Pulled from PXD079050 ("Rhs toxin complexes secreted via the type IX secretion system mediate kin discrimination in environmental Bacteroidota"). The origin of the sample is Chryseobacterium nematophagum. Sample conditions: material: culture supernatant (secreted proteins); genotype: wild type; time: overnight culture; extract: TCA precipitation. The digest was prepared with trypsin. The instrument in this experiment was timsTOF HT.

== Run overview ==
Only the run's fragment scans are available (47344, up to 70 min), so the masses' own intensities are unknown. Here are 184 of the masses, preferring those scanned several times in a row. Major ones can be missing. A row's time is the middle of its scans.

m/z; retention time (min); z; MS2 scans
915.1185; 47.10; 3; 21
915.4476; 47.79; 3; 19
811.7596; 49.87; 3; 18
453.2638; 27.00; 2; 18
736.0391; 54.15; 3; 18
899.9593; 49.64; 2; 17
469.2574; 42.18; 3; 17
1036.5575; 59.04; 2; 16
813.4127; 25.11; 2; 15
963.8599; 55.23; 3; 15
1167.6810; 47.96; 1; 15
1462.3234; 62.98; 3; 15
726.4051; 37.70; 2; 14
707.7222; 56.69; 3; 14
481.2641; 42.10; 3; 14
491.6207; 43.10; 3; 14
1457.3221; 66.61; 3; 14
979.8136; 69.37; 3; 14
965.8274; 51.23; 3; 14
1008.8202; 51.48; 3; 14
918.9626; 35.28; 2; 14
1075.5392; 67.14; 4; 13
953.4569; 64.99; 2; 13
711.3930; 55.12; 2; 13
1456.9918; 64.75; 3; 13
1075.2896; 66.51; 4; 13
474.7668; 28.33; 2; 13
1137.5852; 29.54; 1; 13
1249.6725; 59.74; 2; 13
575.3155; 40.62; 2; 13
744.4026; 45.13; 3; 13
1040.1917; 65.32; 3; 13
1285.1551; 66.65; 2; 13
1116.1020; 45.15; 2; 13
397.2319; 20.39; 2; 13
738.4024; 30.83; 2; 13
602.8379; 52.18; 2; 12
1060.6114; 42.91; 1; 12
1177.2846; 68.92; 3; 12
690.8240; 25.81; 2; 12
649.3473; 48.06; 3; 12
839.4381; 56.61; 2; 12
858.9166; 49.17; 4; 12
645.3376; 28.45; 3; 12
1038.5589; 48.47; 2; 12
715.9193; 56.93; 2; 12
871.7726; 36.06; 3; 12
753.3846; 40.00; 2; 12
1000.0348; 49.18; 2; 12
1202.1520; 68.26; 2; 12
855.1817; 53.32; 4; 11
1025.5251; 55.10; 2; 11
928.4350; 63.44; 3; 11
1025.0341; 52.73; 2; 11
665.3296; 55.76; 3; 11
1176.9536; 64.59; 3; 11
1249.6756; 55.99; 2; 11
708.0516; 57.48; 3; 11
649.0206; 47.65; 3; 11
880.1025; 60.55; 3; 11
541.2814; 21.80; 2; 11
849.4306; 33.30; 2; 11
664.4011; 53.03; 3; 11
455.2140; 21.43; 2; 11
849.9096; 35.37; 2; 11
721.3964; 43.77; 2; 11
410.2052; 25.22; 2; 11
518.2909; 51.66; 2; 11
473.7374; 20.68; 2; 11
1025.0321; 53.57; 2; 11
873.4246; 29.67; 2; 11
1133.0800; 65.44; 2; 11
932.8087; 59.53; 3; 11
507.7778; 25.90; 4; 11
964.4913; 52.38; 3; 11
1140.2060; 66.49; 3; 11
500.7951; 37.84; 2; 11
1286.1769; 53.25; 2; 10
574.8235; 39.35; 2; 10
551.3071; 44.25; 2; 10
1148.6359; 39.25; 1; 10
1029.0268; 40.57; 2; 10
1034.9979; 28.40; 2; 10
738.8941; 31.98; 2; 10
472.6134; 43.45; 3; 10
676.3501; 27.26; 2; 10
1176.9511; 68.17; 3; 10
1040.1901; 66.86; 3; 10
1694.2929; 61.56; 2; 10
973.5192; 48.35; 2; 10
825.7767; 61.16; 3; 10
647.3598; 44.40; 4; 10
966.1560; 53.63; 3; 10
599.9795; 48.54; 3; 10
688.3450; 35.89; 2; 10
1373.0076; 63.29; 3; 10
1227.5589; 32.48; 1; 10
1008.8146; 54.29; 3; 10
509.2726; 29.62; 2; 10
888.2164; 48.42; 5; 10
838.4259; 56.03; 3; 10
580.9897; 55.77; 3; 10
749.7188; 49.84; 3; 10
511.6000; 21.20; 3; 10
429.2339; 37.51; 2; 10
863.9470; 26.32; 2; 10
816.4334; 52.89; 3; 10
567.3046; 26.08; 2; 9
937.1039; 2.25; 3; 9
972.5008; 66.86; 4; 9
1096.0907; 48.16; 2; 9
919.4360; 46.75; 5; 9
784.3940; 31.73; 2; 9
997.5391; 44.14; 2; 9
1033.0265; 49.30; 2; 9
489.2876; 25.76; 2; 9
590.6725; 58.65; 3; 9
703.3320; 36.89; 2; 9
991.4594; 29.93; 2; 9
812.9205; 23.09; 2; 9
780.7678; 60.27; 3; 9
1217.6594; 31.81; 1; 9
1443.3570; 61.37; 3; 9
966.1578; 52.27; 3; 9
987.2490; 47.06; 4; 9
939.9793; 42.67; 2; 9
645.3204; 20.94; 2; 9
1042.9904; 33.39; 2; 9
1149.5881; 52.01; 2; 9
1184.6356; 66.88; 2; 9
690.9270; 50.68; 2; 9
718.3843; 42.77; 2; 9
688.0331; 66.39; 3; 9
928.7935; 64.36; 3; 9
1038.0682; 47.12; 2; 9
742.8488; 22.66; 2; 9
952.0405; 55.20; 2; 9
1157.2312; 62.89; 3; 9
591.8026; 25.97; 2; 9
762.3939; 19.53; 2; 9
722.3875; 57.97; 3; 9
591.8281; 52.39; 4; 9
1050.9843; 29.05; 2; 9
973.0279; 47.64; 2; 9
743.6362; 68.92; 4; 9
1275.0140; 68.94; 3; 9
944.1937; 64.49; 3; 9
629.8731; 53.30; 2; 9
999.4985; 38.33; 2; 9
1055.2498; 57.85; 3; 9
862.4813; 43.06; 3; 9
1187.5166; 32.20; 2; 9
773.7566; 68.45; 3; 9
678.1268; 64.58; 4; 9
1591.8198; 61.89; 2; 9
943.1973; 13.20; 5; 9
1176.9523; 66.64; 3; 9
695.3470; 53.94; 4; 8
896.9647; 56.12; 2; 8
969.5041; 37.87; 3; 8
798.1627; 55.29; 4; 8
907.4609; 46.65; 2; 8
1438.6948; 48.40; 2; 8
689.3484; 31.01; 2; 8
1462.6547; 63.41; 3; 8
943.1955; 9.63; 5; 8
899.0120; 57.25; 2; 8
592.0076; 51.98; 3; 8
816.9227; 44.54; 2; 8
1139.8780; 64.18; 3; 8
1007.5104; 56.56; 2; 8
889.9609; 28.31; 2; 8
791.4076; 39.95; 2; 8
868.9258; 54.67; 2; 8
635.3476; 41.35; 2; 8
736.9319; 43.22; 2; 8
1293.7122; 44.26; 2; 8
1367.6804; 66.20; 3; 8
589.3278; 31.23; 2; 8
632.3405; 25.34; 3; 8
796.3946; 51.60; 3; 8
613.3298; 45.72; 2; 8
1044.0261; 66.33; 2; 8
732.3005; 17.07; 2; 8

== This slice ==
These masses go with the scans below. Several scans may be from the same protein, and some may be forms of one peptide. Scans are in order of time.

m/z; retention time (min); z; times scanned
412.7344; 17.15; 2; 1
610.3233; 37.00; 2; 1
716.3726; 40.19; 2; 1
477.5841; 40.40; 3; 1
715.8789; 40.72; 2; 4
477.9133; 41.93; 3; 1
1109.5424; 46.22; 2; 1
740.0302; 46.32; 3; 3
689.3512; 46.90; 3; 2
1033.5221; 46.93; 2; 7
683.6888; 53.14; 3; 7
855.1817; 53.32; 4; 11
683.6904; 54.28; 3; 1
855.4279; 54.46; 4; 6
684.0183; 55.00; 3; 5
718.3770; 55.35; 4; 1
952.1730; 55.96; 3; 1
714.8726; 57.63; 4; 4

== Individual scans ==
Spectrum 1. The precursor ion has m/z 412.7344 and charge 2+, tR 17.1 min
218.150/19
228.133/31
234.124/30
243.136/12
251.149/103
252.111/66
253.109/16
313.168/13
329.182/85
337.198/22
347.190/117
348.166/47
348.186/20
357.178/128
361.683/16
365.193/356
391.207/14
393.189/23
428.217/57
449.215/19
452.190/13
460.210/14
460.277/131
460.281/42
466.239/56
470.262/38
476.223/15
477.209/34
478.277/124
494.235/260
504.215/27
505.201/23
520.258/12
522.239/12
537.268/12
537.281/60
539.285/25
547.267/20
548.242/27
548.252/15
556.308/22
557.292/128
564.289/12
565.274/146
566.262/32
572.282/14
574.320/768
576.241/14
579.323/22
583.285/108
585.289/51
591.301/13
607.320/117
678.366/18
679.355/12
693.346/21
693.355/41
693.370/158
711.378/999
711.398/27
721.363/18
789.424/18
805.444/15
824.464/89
What each peak is: 218.150 is y2; 347.190 is y3; 460.277 is y4; 574.320 is y5; 711.378 is y6; 251.149 is b2; 365.193 is b3; 478.277 is b4; 607.320 is b5; 329.182 is y3-H2O; 556.308 is y5-H2O; 557.292 is y5-NH3; 693.370 is y6-H2O; 348.166 is b3-NH3; 337.198 is a3; 579.323 is a5; 824.464 is precursor; 228.133 is internal-NI; 243.136 is internal-IE; 252.111 is internal-HN; 357.178 is internal-NIE; 428.217 is internal-NIEA; 494.235 is internal-HNIE
Call: IHNIEAK 99%

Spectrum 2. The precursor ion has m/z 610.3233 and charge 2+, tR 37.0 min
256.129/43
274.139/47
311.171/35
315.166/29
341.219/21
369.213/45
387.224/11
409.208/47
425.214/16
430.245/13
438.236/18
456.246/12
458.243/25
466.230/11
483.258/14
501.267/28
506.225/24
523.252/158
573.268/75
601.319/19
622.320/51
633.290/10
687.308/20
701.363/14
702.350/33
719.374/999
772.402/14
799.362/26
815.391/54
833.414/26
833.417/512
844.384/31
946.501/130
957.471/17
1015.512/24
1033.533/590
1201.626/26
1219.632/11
What each peak is: 409.208 is y3; 523.252 is y4; 622.320 is y5; 719.374 is y6; 833.414 is y7; 946.501 is y8; 1033.533 is y9; 274.139 is b3; 387.224 is b4; 501.267 is b5; 506.225 is y4-NH3; 701.363 is y6-H2O; 702.350 is y6-NH3; 256.129 is b3-H2O; 369.213 is b4-H2O; 483.258 is b5-H2O; 601.319 is precursor-H2O++; 1219.632 is precursor; 311.171 is internal-NPV; 315.166 is internal-SLN; 425.214 is internal-NPVN; 458.243 is internal-PVNF; 573.268 is internal-PVNFD
Call: SVSLNPVNFDK 99%

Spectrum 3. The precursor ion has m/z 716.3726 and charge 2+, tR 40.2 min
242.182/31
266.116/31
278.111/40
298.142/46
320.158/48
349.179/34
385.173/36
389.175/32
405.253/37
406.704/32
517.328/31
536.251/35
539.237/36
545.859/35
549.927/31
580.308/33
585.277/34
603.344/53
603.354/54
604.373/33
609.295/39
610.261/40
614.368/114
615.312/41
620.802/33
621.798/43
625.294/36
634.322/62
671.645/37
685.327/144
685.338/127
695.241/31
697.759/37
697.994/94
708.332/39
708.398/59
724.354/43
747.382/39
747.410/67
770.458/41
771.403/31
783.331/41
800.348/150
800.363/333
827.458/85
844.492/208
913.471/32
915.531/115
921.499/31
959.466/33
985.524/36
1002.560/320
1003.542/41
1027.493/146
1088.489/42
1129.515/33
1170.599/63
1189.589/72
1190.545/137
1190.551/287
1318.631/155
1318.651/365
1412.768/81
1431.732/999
What each peak is: 685.327 is y5; 800.363 is y6; 1027.493 is y8; 1190.545 is y9; 1318.651 is y10; 405.253 is b3; 747.410 is b6; 1170.599 is b9; 783.331 is y6-NH3; 614.368 is b5-H2O; 620.802 is b10-NH3++; 1431.732 is precursor
Call: IKYNIN[Deamidated]FFESR 99%

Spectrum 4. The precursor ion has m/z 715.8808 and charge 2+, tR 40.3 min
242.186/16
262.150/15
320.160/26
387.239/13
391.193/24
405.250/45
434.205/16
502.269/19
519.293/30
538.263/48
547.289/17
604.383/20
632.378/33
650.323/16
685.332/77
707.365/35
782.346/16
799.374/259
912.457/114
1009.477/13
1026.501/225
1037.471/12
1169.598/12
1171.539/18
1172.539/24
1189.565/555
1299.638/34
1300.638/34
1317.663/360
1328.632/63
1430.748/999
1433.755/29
Against scan 3, this peptide measures about 0.98 Da lighter. Shared peaks include scan 3's b3 and y5. Moved by the same mass: that scan's b9 to 1169.598, y6 to 799.374, y8 to 1026.501, y9 to 1189.565, y10 to 1317.663.
What each peak is: 262.150 is y2; 391.193 is y3; 538.263 is y4; 685.332 is y5; 799.374 is y6; 912.457 is y7; 1026.501 is y8; 1189.565 is y9; 1317.663 is y10; 242.186 is b2; 405.250 is b3; 519.293 is b4; 632.378 is b5; 1169.598 is b9; 782.346 is y6-NH3; 1009.477 is y8-NH3; 1172.539 is y9-NH3; 1300.638 is y10-NH3; 650.323 is y10-H2O++; 387.239 is b3-H2O; 502.269 is b4-NH3; 604.383 is a5; 707.365 is precursor-NH3++; 1430.748 is precursor
Call: IKYNINFFESR 99%

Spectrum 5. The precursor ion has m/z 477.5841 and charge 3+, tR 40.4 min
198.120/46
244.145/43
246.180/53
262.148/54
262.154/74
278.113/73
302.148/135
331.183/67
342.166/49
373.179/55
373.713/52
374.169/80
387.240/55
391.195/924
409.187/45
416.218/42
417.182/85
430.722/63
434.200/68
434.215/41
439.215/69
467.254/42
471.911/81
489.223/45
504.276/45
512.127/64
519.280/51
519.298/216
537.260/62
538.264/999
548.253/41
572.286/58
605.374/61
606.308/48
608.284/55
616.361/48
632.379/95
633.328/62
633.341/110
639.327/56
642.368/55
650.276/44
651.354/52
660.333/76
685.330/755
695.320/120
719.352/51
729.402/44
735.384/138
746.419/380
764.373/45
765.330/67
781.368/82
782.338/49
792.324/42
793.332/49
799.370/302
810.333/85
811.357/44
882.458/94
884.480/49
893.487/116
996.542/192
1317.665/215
The same neutral mass as scan 4, in a different charge state and at about the same time. Shared peaks include scan 4's b4, b5, y2, y3, y4, y5, y6 and y10.
What each peak is: 262.148 is y2; 391.195 is y3; 538.264 is y4; 685.330 is y5; 799.370 is y6; 1317.665 is y10; 519.298 is b4; 632.379 is b5; 746.419 is b6; 373.713 is b6++; 893.487 is b7; 244.145 is y2-H2O; 373.179 is y3-H2O; 374.169 is y3-NH3; 781.368 is y6-H2O; 782.338 is y6-NH3; 387.240 is b3-H2O; 729.402 is b6-NH3; 471.911 is precursor-NH3+++; 278.113 is internal-YN; 409.187 is internal-NFF
Call: IKYNINFFESR 99%

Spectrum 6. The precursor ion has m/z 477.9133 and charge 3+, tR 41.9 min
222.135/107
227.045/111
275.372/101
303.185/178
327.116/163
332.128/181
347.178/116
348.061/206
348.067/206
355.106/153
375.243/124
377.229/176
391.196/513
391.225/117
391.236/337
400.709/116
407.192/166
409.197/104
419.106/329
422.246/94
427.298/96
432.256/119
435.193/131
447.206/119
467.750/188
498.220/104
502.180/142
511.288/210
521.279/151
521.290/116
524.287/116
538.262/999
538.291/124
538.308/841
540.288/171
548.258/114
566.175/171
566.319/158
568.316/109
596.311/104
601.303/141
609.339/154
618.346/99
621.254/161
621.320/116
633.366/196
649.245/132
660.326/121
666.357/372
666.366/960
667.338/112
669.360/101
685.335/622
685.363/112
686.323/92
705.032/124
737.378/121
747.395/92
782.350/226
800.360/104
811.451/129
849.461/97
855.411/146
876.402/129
What each peak is: 391.196 is y3; 538.262 is y4; 685.335 is y5; 633.366 is b5; 521.279 is b8++; 782.350 is y6-NH3; 407.192 is internal-KYN[Deamidated]
Call: IKYN[Deamidated]INFFESR 35%; IKYNIN[Deamidated]FFESR 10%
The fragments leave the site open.

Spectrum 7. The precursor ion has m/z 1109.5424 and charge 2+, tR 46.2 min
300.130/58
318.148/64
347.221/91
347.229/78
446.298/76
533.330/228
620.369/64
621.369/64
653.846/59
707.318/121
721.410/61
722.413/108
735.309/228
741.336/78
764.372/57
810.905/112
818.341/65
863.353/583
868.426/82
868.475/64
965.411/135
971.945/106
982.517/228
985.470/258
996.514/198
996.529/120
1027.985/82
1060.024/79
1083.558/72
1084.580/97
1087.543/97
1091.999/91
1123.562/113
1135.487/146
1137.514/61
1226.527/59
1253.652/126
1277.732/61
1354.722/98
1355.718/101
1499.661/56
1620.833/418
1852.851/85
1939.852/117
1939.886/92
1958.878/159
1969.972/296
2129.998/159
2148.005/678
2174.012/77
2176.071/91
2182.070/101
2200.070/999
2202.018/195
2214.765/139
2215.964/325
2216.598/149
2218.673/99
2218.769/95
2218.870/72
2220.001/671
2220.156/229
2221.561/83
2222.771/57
What each peak is: 347.229 is y3; 446.298 is y4; 533.330 is y5; 620.369 is y6; 721.410 is y7; 868.475 is y8; 982.517 is y9; 1083.558 is y10; 1253.652 is y12; 1354.722 is y13; 1620.833 is y15; 810.905 is y15++; 868.426 is y16++; 1969.972 is y18; 985.470 is y18++; 735.309 is b6; 965.411 is b8; 1135.487 is b10; 1958.878 is b18; 318.148 is b3-H2O; 1027.985 is b19-NH3++; 707.318 is a6; 1355.718 is y13 M+1
Call: TFSFDHQ[Deamidated]TGITNFTSSVSLK 90%

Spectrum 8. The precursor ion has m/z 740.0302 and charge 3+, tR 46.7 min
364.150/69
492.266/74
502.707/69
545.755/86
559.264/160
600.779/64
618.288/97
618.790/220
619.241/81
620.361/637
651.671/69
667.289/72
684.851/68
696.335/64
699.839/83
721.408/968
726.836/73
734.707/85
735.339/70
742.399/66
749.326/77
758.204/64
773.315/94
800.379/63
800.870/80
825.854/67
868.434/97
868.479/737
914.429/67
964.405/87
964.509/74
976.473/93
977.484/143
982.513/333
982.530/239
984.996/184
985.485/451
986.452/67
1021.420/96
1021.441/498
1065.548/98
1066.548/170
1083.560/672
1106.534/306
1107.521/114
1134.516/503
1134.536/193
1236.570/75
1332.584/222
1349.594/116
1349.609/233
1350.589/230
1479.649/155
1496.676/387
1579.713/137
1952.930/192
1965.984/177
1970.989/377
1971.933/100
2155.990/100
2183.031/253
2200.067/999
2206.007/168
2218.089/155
What each peak is: 620.361 is y6; 721.408 is y7; 868.479 is y8; 982.513 is y9; 1083.560 is y10; 984.996 is y18++; 964.405 is b8; 1021.441 is b9; 1134.516 is b10; 618.288 is b11++; 1349.609 is b12; 1496.676 is b13; 964.509 is y9-H2O; 1065.548 is y10-H2O; 1066.548 is y10-NH3; 976.473 is y18-NH3++; 502.707 is b9-NH3++; 1332.584 is b12-NH3; 1479.649 is b13-NH3; 1579.713 is b14-H2O; 618.790 is b11++ M+1
Call: TFSFDHQTGITNFTSSVSLK at M+1 90%

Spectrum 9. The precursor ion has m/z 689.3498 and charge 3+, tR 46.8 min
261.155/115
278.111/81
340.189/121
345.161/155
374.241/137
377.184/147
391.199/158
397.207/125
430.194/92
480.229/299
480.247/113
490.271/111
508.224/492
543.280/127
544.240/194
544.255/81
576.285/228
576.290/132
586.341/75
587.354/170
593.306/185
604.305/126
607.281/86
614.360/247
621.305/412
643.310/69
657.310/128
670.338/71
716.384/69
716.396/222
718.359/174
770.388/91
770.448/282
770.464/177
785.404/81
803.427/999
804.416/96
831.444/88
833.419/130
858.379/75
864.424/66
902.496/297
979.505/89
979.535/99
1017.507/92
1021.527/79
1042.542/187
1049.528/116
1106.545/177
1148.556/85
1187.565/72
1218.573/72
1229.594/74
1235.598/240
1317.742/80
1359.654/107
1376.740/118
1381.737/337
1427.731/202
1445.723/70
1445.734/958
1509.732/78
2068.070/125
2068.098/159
What each peak is: 261.155 is y2; 374.241 is y3; 587.354 is y5; 716.396 is y6; 803.427 is y7; 902.496 is y8; 1049.528 is y9; 1106.545 is y10; 1235.598 is y11; 1445.734 is y13; 345.161 is b3; 508.224 is b4; 621.305 is b5; 718.359 is b6; 831.444 is b7; 1017.507 is b9; 1218.573 is y11-NH3; 1381.737 is y13-CH4SO; 1427.731 is y13-H2O; 480.229 is a4; 340.189 is internal-PIE; 377.184 is internal-VNY; 391.199 is internal-NYI; 397.207 is internal-PIEG; 430.194 is internal-VSQ[Deamidated]N; 490.271 is internal-VNYI; 643.310 is internal-PIEGM[Oxidation]V
Call: MVNYIPIEGM[Oxidation]VSQ[Deamidated]NVLNK 98%

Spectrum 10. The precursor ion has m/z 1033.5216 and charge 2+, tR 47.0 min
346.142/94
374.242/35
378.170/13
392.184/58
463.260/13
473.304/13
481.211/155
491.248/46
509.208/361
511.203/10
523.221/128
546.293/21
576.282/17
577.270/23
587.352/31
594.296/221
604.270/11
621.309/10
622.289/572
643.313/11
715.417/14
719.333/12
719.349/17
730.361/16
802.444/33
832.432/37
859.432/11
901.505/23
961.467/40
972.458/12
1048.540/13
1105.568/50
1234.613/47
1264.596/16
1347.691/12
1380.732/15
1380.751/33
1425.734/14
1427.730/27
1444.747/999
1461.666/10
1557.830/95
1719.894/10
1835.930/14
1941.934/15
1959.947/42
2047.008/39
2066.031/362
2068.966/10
What each peak is: 374.242 is y3; 473.304 is y4; 587.352 is y5; 715.417 is y6; 802.444 is y7; 901.505 is y8; 1048.540 is y9; 1105.568 is y10; 1234.613 is y11; 1347.691 is y12; 1444.747 is y13; 1557.830 is y14; 1835.930 is y16; 346.142 is b3; 509.208 is b4; 622.289 is b5; 719.349 is b6; 832.432 is b7; 961.467 is b8; 1264.596 is b11; 1380.751 is y13-CH4SO; 1427.730 is y13-NH3; 604.270 is b5-H2O; 1461.666 is b13-H2O; 481.211 is a4; 594.296 is a5; 2066.031 is precursor; 392.184 is internal-N[Deamidated]YI; 491.248 is internal-VN[Deamidated]YI; 643.313 is internal-PIEGM[Oxidation]V
Call: MVN[Deamidated]YIPIEGM[Oxidation]VSQNVLNK 95%

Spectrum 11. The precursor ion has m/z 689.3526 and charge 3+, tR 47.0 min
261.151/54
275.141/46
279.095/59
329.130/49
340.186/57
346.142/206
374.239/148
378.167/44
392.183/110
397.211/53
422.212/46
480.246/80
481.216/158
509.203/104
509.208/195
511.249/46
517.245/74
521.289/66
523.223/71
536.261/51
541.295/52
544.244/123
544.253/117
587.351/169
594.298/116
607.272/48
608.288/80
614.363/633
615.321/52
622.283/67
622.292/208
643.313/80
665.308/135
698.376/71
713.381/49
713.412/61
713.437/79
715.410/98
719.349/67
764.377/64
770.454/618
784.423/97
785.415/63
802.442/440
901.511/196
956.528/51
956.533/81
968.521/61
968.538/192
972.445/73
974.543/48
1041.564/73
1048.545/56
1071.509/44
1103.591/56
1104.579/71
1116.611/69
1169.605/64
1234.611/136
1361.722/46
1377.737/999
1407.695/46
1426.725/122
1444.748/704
Same neutral mass as scan 10, in a different charge state and at about the same time. Recurring here: scan 10's y3, y5, y6, y7, y8, y9, y11 and y13.
What each peak is: 374.239 is y3; 587.351 is y5; 715.410 is y6; 802.442 is y7; 901.511 is y8; 1048.545 is y9; 1234.611 is y11; 1444.748 is y13; 346.142 is b3; 509.208 is b4; 622.292 is b5; 719.349 is b6; 785.415 is y7-NH3; 1041.564 is y10-CH4SO; 1426.725 is y13-H2O; 481.216 is a4; 594.298 is a5; 340.186 is internal-PIE; 378.167 is internal-VN[Deamidated]Y; 392.183 is internal-N[Deamidated]YI; 397.211 is internal-PIEG; 544.244 is internal-PIEGM[Oxidation]; 643.313 is internal-PIEGM[Oxidation]V
Call: MVN[Deamidated]YIPIEGM[Oxidation]VSQNVLNK 95%

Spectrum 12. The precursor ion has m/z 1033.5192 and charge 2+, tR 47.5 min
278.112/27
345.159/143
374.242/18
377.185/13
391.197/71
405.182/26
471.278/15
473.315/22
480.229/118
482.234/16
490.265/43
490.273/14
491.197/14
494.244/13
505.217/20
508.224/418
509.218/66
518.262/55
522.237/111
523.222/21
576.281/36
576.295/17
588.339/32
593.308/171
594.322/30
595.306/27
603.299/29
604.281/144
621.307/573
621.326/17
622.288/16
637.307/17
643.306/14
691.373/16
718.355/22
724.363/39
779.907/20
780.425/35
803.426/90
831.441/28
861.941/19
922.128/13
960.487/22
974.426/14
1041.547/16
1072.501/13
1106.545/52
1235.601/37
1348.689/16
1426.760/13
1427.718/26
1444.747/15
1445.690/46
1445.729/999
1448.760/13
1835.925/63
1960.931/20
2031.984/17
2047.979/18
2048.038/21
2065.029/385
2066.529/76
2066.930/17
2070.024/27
The same neutral mass as scan 9, in a different charge state. A modification may sit on another residue here, which would move the fragments between the two sites. Recurring here: scan 9's b5, b6, b7, y3, y7, y10, y11 and y13.
What each peak is: 374.242 is y3; 473.315 is y4; 588.339 is y5; 803.426 is y7; 1106.545 is y10; 1235.601 is y11; 1348.689 is y12; 1445.729 is y13; 779.907 is y14++; 1835.925 is y16; 345.159 is b3; 508.224 is b4; 621.307 is b5; 718.355 is b6; 831.441 is b7; 960.487 is b8; 1427.718 is y13-H2O; 491.197 is b4-NH3; 603.299 is b5-H2O; 604.281 is b5-NH3; 480.229 is a4; 593.308 is a5; 278.112 is internal-NY; 377.185 is internal-VNY; 391.197 is internal-NYI; 490.265 is internal-VNYI
Call: MVNYIPIEGM[Oxidation]VSQN[Deamidated]VLNK 90%; MVNYIPIEGM[Oxidation]VSQ[Deamidated]NVLNK 5%
The fragments leave the site open.

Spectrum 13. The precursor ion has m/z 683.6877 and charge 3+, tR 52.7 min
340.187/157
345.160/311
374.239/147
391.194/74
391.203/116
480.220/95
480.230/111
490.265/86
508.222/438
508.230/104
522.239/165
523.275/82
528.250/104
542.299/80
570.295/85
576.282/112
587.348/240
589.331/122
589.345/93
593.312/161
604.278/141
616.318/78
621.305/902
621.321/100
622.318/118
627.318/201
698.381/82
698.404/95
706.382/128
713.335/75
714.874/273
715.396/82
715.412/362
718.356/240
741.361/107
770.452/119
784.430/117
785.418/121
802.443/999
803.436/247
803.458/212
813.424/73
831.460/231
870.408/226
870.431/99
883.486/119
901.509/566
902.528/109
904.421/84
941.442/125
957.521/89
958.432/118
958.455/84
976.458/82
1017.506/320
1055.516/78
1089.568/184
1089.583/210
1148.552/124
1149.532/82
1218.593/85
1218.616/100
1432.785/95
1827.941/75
Compared with scan 12, the neutral mass is about 16.98 Da lighter. Shared peaks include scan 12's b3, b4, b5, b6 and y3. Shifted by that mass: that scan's y10 to 1089.568, y11 to 1218.616.
What each peak is: 374.239 is y3; 587.348 is y5; 715.412 is y6; 802.443 is y7; 901.509 is y8; 1089.568 is y10; 1218.616 is y11; 714.874 is y13++; 345.160 is b3; 508.222 is b4; 621.305 is b5; 718.356 is b6; 1017.506 is b9; 1148.552 is b10; 698.381 is y6-NH3; 784.430 is y7-H2O; 785.418 is y7-NH3; 883.486 is y8-H2O; 604.278 is b5-NH3; 813.424 is b7-H2O; 480.230 is a4; 593.312 is a5; 340.187 is internal-PIE; 391.194 is internal-NYI; 490.265 is internal-VNYI; 528.250 is internal-PIEGM; 627.318 is internal-PIEGMV
Call: MVNYIPIEGMVSQNVLNK 99%

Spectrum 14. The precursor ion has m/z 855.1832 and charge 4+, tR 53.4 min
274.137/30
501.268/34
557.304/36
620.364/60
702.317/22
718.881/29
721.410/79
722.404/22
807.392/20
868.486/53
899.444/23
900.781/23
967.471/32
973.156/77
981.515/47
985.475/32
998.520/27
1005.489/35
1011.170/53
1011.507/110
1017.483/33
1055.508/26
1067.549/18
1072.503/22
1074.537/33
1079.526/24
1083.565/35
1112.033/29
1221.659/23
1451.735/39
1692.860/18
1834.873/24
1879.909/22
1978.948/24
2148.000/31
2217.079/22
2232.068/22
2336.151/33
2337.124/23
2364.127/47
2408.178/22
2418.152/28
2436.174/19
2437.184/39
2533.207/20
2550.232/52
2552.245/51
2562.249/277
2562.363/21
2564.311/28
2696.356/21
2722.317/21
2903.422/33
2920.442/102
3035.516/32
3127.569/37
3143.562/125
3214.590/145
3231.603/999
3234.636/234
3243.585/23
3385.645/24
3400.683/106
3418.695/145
Compared with scan 2, this peptide measures about 2198.07 Da heavier. The peaks in common include scan 2's b3 and b5. Moved by the same mass: that scan's y9 to 3231.603 (y29 here).
What each peak is: 620.364 is y6; 721.410 is y7; 868.486 is y8; 1083.565 is y10; 2217.079 is y20; 973.156 is y26+++; 1011.170 is y27+++; 3231.603 is y29; 274.137 is b3; 501.268 is b5; 2436.174 is b22; 2550.232 is b23; 3127.569 is y28-NH3; 3214.590 is y29-NH3; 1055.508 is b10-H2O; 2148.000 is b19-NH3; 2418.152 is b22-H2O; 2533.207 is b23-NH3; 2408.178 is a22; 1011.507 is y27+++ M+1; 2437.184 is b22 M+1
Call: SVSLNPVNFDKTFSFDHQTGITNFTSSVSLK 90%

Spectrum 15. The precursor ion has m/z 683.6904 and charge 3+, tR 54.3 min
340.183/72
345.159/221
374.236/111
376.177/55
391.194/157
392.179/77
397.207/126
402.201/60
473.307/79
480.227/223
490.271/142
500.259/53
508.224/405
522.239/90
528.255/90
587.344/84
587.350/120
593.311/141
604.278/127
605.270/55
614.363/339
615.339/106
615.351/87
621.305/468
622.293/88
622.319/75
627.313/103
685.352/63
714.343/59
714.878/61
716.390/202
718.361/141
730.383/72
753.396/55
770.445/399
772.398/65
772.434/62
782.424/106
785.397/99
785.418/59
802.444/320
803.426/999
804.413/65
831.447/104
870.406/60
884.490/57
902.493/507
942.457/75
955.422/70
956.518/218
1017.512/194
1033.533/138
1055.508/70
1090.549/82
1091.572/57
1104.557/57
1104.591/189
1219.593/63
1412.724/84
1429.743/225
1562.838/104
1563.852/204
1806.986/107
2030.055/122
The same precursor as scan 13, but 2 min later. Shared peaks include that scan's b4, b5, b6, b9, y3, y5, y7 and y13++.
What each peak is: 374.236 is y3; 473.307 is y4; 587.350 is y5; 802.444 is y7; 714.878 is y13++; 345.159 is b3; 508.224 is b4; 621.305 is b5; 718.361 is b6; 831.447 is b7; 1017.512 is b9; 785.418 is y7-NH3; 884.490 is y8-NH3; 604.278 is b5-NH3; 480.227 is a4; 593.311 is a5; 391.194 is internal-NYI; 397.207 is internal-PIEG; 627.313 is internal-PIEGMV
Call: MVNYIPIEGMVSQNVLNK 99%

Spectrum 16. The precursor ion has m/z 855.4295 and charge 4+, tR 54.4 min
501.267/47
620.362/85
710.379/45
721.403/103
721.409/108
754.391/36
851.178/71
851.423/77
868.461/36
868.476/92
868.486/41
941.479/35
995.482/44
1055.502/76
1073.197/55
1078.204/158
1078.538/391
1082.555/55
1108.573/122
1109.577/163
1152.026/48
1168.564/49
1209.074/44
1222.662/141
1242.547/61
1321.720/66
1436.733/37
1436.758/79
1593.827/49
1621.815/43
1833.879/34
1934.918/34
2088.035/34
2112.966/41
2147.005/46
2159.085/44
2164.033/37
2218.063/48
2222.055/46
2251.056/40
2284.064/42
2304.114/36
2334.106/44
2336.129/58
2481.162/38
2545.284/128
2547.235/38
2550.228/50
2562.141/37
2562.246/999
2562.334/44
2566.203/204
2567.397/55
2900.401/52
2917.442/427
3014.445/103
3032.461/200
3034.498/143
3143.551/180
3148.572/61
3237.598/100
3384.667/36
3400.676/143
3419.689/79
What each peak is: 620.362 is y6; 721.409 is y7; 868.476 is y8; 941.479 is y17++; 2917.442 is y26; 501.267 is b5; 2222.055 is b20; 2550.228 is b23; 2900.401 is y26-NH3; 3014.445 is y27-NH3; 2147.005 is b19-H2O
Call: SVSLNPVNFDKTFSFDHQTGITNFTSSVSLK at M+1 25%; SVSLNPVNFDKTFSFDHQ[Deamidated]TGITNFTSSVSLK 15%; SVSLNPVN[Deamidated]FDKTFSFDHQTGITNFTSSVSLK 10%

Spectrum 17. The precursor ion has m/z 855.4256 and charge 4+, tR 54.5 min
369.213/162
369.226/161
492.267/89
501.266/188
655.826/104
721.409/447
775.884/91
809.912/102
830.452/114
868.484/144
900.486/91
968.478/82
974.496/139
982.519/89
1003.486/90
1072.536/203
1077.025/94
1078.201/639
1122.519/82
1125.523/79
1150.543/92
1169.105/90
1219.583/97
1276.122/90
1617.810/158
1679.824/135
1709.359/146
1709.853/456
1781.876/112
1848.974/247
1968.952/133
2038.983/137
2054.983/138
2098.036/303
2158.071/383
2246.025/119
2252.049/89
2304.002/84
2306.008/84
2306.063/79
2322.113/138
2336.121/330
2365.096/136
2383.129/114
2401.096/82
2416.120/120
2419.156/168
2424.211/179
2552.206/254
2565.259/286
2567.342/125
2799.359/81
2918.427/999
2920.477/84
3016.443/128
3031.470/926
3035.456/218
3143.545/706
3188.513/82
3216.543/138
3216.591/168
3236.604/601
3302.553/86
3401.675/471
Compared with scan 14, the neutral mass is about 0.97 Da heavier. The peaks in common include that scan's b5, y7 and y8.
What each peak is: 721.409 is y7; 868.484 is y8; 982.519 is y9; 2918.427 is y26; 1078.201 is y29+++; 501.266 is b5; 968.478 is b17++; 2336.121 is b21; 1276.122 is b23++; 2799.359 is b25; 369.213 is b4-H2O; 2419.156 is b22-H2O; 1709.853 is precursor++
Call: SVSLNPVNFDKTFSFDHQ[Deamidated]TGITNFTSSVSLK 50%; SVSLNPVN[Deamidated]FDKTFSFDHQTGITNFTSSVSLK 25%; SVSLNPVNFDKTFSFDHQTGITNFTSSVSLK at M+1 5%

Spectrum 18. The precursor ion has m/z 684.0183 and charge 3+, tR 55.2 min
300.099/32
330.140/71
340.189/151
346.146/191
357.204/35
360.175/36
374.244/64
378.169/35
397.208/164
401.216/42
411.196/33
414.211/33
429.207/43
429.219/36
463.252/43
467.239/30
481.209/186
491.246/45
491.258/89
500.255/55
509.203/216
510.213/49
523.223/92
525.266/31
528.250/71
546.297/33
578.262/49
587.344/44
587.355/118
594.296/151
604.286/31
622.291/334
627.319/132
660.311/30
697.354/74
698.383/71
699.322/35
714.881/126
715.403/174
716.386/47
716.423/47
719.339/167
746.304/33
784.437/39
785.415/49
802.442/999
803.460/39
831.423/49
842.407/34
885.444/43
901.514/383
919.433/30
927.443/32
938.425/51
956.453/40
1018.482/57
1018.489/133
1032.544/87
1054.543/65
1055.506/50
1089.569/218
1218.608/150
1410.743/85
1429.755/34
Relative to scan 15, the neutral mass is about 0.98 Da heavier. Recurring here: scan 15's y3, y5, y7 and y13++. Moved by the same mass: that scan's b3 to 346.146, b4 to 509.203, b5 to 622.291, b6 to 719.339, b9 to 1018.489.
What each peak is: 374.244 is y3; 587.355 is y5; 715.403 is y6; 802.442 is y7; 901.514 is y8; 1032.544 is y9; 1089.569 is y10; 1218.608 is y11; 714.881 is y13++; 346.146 is b3; 509.203 is b4; 622.291 is b5; 719.339 is b6; 1018.489 is b9; 698.383 is y6-NH3; 784.437 is y7-H2O; 785.415 is y7-NH3; 1410.743 is y13-H2O; 604.286 is b5-H2O; 481.209 is a4; 594.296 is a5; 330.140 is internal-SQN; 340.189 is internal-PIE; 378.169 is internal-VN[Deamidated]Y; 397.208 is internal-PIEG; 429.207 is internal-VSQN; 491.246 is internal-VN[Deamidated]YI; 528.250 is internal-PIEGM; 627.319 is internal-PIEGMV
Call: MVN[Deamidated]YIPIEGMVSQNVLNK 95%

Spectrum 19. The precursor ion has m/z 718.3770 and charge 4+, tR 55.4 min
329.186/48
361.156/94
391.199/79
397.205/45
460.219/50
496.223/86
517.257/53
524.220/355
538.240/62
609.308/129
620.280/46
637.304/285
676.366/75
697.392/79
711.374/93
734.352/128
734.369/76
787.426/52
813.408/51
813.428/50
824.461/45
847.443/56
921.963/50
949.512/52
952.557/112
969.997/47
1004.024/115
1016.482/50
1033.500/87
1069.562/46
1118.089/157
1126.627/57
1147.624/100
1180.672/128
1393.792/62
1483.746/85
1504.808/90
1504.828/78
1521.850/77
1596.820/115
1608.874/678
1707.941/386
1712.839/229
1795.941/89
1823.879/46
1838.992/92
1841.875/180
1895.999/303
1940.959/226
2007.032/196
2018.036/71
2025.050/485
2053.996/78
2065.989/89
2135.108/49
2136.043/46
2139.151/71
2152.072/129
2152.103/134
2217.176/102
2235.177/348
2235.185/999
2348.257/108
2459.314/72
What each peak is: 711.374 is y6; 824.461 is y7; 952.557 is y8; 361.156 is b3; 524.220 is b4; 637.304 is b5; 734.352 is b6; 847.443 is b7; 1033.500 is b9; 329.186 is y3-H2O; 2007.032 is y18-NH3; 1004.024 is y18-NH3++; 2217.176 is y20-NH3; 460.219 is b4-CH4SO; 620.280 is b5-NH3; 1016.482 is b9-NH3; 496.223 is a4; 609.308 is a5; 391.199 is internal-NYI; 397.205 is internal-PIEG
Call: M[Oxidation]VNYIPIEGMVSQNVLNKIHNIEAK 90%

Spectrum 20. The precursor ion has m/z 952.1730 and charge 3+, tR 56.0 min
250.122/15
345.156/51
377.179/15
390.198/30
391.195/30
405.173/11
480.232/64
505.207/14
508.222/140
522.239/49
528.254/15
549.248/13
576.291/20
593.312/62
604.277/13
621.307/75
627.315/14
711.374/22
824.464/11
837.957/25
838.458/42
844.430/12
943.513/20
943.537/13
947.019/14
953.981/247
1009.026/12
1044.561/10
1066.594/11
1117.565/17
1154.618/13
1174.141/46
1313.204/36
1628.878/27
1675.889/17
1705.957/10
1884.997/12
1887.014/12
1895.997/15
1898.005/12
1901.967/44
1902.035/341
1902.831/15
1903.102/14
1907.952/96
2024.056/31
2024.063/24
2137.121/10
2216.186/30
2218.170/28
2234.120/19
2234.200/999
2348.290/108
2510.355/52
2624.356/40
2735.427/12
Relative to scan 19, this peptide measures about 15.98 Da lighter. Shared peaks include that scan's y6 and y7. Shifted by that mass: that scan's b5 to 621.307.
What each peak is: 711.374 is y6; 824.464 is y7; 1066.594 is y9; 2024.056 is y18; 2137.121 is y19; 2234.200 is y20; 1174.141 is y21++; 2510.355 is y22; 2624.356 is y23; 345.156 is b3; 508.222 is b4; 621.307 is b5; 2216.186 is y20-H2O; 604.277 is b5-NH3; 593.312 is a5; 377.179 is internal-VNY; 391.195 is internal-NYI; 627.315 is internal-PIEGMV
Call: MVNYIPIEGMVSQNVLNKIHNIEAK 90%

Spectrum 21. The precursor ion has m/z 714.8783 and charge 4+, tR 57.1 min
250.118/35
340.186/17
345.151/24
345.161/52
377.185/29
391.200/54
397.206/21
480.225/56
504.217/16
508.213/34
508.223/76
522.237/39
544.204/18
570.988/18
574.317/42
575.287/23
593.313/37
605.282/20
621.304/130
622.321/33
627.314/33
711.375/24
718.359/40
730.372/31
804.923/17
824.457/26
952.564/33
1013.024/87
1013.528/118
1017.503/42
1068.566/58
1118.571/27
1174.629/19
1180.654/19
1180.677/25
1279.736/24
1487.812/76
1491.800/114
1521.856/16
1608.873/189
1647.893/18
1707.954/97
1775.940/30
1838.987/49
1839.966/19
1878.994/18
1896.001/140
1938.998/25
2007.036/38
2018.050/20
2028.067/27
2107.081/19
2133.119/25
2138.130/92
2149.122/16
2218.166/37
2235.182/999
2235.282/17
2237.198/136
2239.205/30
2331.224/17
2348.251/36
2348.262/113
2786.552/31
What each peak is: 574.317 is y5; 711.375 is y6; 824.457 is y7; 952.564 is y8; 1180.677 is y10; 1279.736 is y11; 1521.856 is y13; 1608.873 is y14; 804.923 is y14++; 1707.954 is y15; 1838.987 is y16; 1896.001 is y17; 1013.024 is y18++; 2138.130 is y19; 2235.182 is y20; 2348.262 is y21; 1174.629 is y21++; 345.161 is b3; 508.223 is b4; 621.304 is b5; 718.359 is b6; 1017.503 is b9; 1878.994 is y17-NH3; 2007.036 is y18-H2O; 2218.166 is y20-NH3; 2331.224 is y21-NH3; 480.225 is a4; 593.313 is a5; 340.186 is internal-PIE; 377.185 is internal-VNY; 391.200 is internal-NYI; 397.206 is internal-PIEG; 627.314 is internal-PIEGMV; 1013.528 is y18++ M+1
Call: MVNYIPIEGMVSQNVLN[Deamidated]KIHNIEAK at M+1 90%

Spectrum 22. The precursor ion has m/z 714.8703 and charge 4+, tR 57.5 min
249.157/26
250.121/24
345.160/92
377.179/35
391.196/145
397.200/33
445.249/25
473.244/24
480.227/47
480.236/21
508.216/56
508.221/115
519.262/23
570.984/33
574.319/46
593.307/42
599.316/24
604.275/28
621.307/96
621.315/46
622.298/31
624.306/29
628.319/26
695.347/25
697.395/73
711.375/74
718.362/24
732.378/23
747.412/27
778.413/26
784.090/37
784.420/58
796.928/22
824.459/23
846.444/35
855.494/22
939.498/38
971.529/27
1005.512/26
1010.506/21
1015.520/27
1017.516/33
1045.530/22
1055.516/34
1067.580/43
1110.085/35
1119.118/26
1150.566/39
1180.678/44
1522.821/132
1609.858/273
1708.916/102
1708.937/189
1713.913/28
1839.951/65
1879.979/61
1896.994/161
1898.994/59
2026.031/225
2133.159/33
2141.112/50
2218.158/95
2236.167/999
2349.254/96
Relative to scan 20, this peptide measures about 1.95 Da heavier. Recurring here: scan 20's b3, b4, b5, y6 and y7. Shifted by that mass: scan 20's y18 to 2026.031, y20 to 2236.167.
What each peak is: 574.319 is y5; 711.375 is y6; 824.459 is y7; 1067.580 is y9; 1180.678 is y10; 697.395 is y12++; 1522.821 is y13; 1609.858 is y14; 1708.916 is y15; 1839.951 is y16; 1896.994 is y17; 2026.031 is y18; 2236.167 is y20; 2349.254 is y21; 345.160 is b3; 508.221 is b4; 621.307 is b5; 718.362 is b6; 1017.516 is b9; 796.928 is y14-NH3++; 846.444 is y15-NH3++; 1879.979 is y17-NH3; 2218.158 is y20-H2O; 1110.085 is y20-NH3++; 604.275 is b5-NH3; 480.227 is a4; 391.196 is internal-NYI
Call: MVNYIPIEGMVSQ[Deamidated]NVLN[Deamidated]KIHNIEAK 95%

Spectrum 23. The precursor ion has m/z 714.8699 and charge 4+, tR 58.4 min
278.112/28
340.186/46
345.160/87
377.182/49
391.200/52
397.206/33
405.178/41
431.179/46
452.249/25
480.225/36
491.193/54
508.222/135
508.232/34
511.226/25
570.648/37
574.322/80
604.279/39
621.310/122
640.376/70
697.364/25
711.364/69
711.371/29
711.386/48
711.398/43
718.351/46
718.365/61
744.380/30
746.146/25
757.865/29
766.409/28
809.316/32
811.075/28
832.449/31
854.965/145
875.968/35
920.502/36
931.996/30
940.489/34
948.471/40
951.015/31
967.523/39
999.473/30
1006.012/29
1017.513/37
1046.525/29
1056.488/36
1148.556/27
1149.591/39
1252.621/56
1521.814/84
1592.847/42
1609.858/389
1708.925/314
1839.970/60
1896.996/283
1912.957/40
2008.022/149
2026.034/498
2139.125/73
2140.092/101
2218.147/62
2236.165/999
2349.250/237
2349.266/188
What each peak is: 574.322 is y5; 711.371 is y6; 640.376 is y11++; 1609.858 is y14; 1708.925 is y15; 854.965 is y15++; 1839.970 is y16; 920.502 is y16++; 1896.996 is y17; 2026.034 is y18; 2139.125 is y19; 2236.165 is y20; 2349.250 is y21; 345.160 is b3; 508.222 is b4; 621.310 is b5; 718.365 is b6; 1017.513 is b9; 1148.556 is b10; 1592.847 is y14-NH3; 940.489 is y17-NH3++; 2008.022 is y18-H2O; 2218.147 is y20-H2O; 491.193 is b4-NH3; 604.279 is b5-NH3; 278.112 is internal-NY; 340.186 is internal-PIE; 377.182 is internal-VNY; 391.200 is internal-NYI
Call: MVNYIPIEGMVSQ[Deamidated]NVLN[Deamidated]KIHNIEAK 45%; MVNYIPIEGMVSQN[Deamidated]VLN[Deamidated]KIHNIEAK 40%
The fragments leave the site open.

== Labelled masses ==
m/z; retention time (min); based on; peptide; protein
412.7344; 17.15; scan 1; IHNIEAK; DUF4403 family protein (A0A3M7LI18)
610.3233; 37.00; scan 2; SVSLNPVNFDK; DUF4403 family protein (A0A3M7LI18)
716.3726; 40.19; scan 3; IKYNIN[Deamidated]FFESR; DUF4403 family protein (A0A3M7LI18)
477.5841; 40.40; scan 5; IKYNINFFESR; DUF4403 family protein (A0A3M7LI18)
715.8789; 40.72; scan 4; IKYNINFFESR; DUF4403 family protein (A0A3M7LI18)
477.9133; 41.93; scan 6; IKYN[Deamidated]INFFESR (only a guess); DUF4403 family protein (A0A3M7LI18), if the peptide is right
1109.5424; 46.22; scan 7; TFSFDHQ[Deamidated]TGITNFTSSVSLK; DUF4403 family protein (A0A3M7LI18)
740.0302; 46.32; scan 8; TFSFDHQTGITNFTSSVSLK at M+1; DUF4403 family protein (A0A3M7LI18)
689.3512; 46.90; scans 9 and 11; MVNYIPIEGM[Oxidation]VSQ[Deamidated]NVLNK; DUF4403 family protein (A0A3M7LI18)
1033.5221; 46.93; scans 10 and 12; MVN[Deamidated]YIPIEGM[Oxidation]VSQNVLNK; DUF4403 family protein (A0A3M7LI18)
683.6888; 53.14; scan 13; MVNYIPIEGMVSQNVLNK; DUF4403 family protein (A0A3M7LI18)
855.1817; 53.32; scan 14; SVSLNPVNFDKTFSFDHQTGITNFTSSVSLK; DUF4403 family protein (A0A3M7LI18)
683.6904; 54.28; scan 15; MVNYIPIEGMVSQNVLNK; DUF4403 family protein (A0A3M7LI18)
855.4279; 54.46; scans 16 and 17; SVSLNPVNFDKTFSFDHQ[Deamidated]TGITNFTSSVSLK (uncertain); DUF4403 family protein (A0A3M7LI18), if the peptide is right
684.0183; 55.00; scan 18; MVN[Deamidated]YIPIEGMVSQNVLNK; DUF4403 family protein (A0A3M7LI18)
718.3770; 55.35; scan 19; M[Oxidation]VNYIPIEGMVSQNVLNKIHNIEAK; DUF4403 family protein (A0A3M7LI18)
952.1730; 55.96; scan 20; MVNYIPIEGMVSQNVLNKIHNIEAK; DUF4403 family protein (A0A3M7LI18)
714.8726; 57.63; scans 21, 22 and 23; MVNYIPIEGMVSQ[Deamidated]NVLN[Deamidated]KIHNIEAK; DUF4403 family protein (A0A3M7LI18)

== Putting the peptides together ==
- Scans 1, 2, 3, 4, 5, 7, 8, 9, 10, 11, 12, 13, 14, 15, 18, 19, 20, 21, 22 and 23: 7 peptides of DUF4403 family protein (D1632_02545, A0A3M7LI18). These scans cover residues 167-191, 198-228 and 235-245 of its 443 residues. Scans 6, 16 and 17 may belong here too.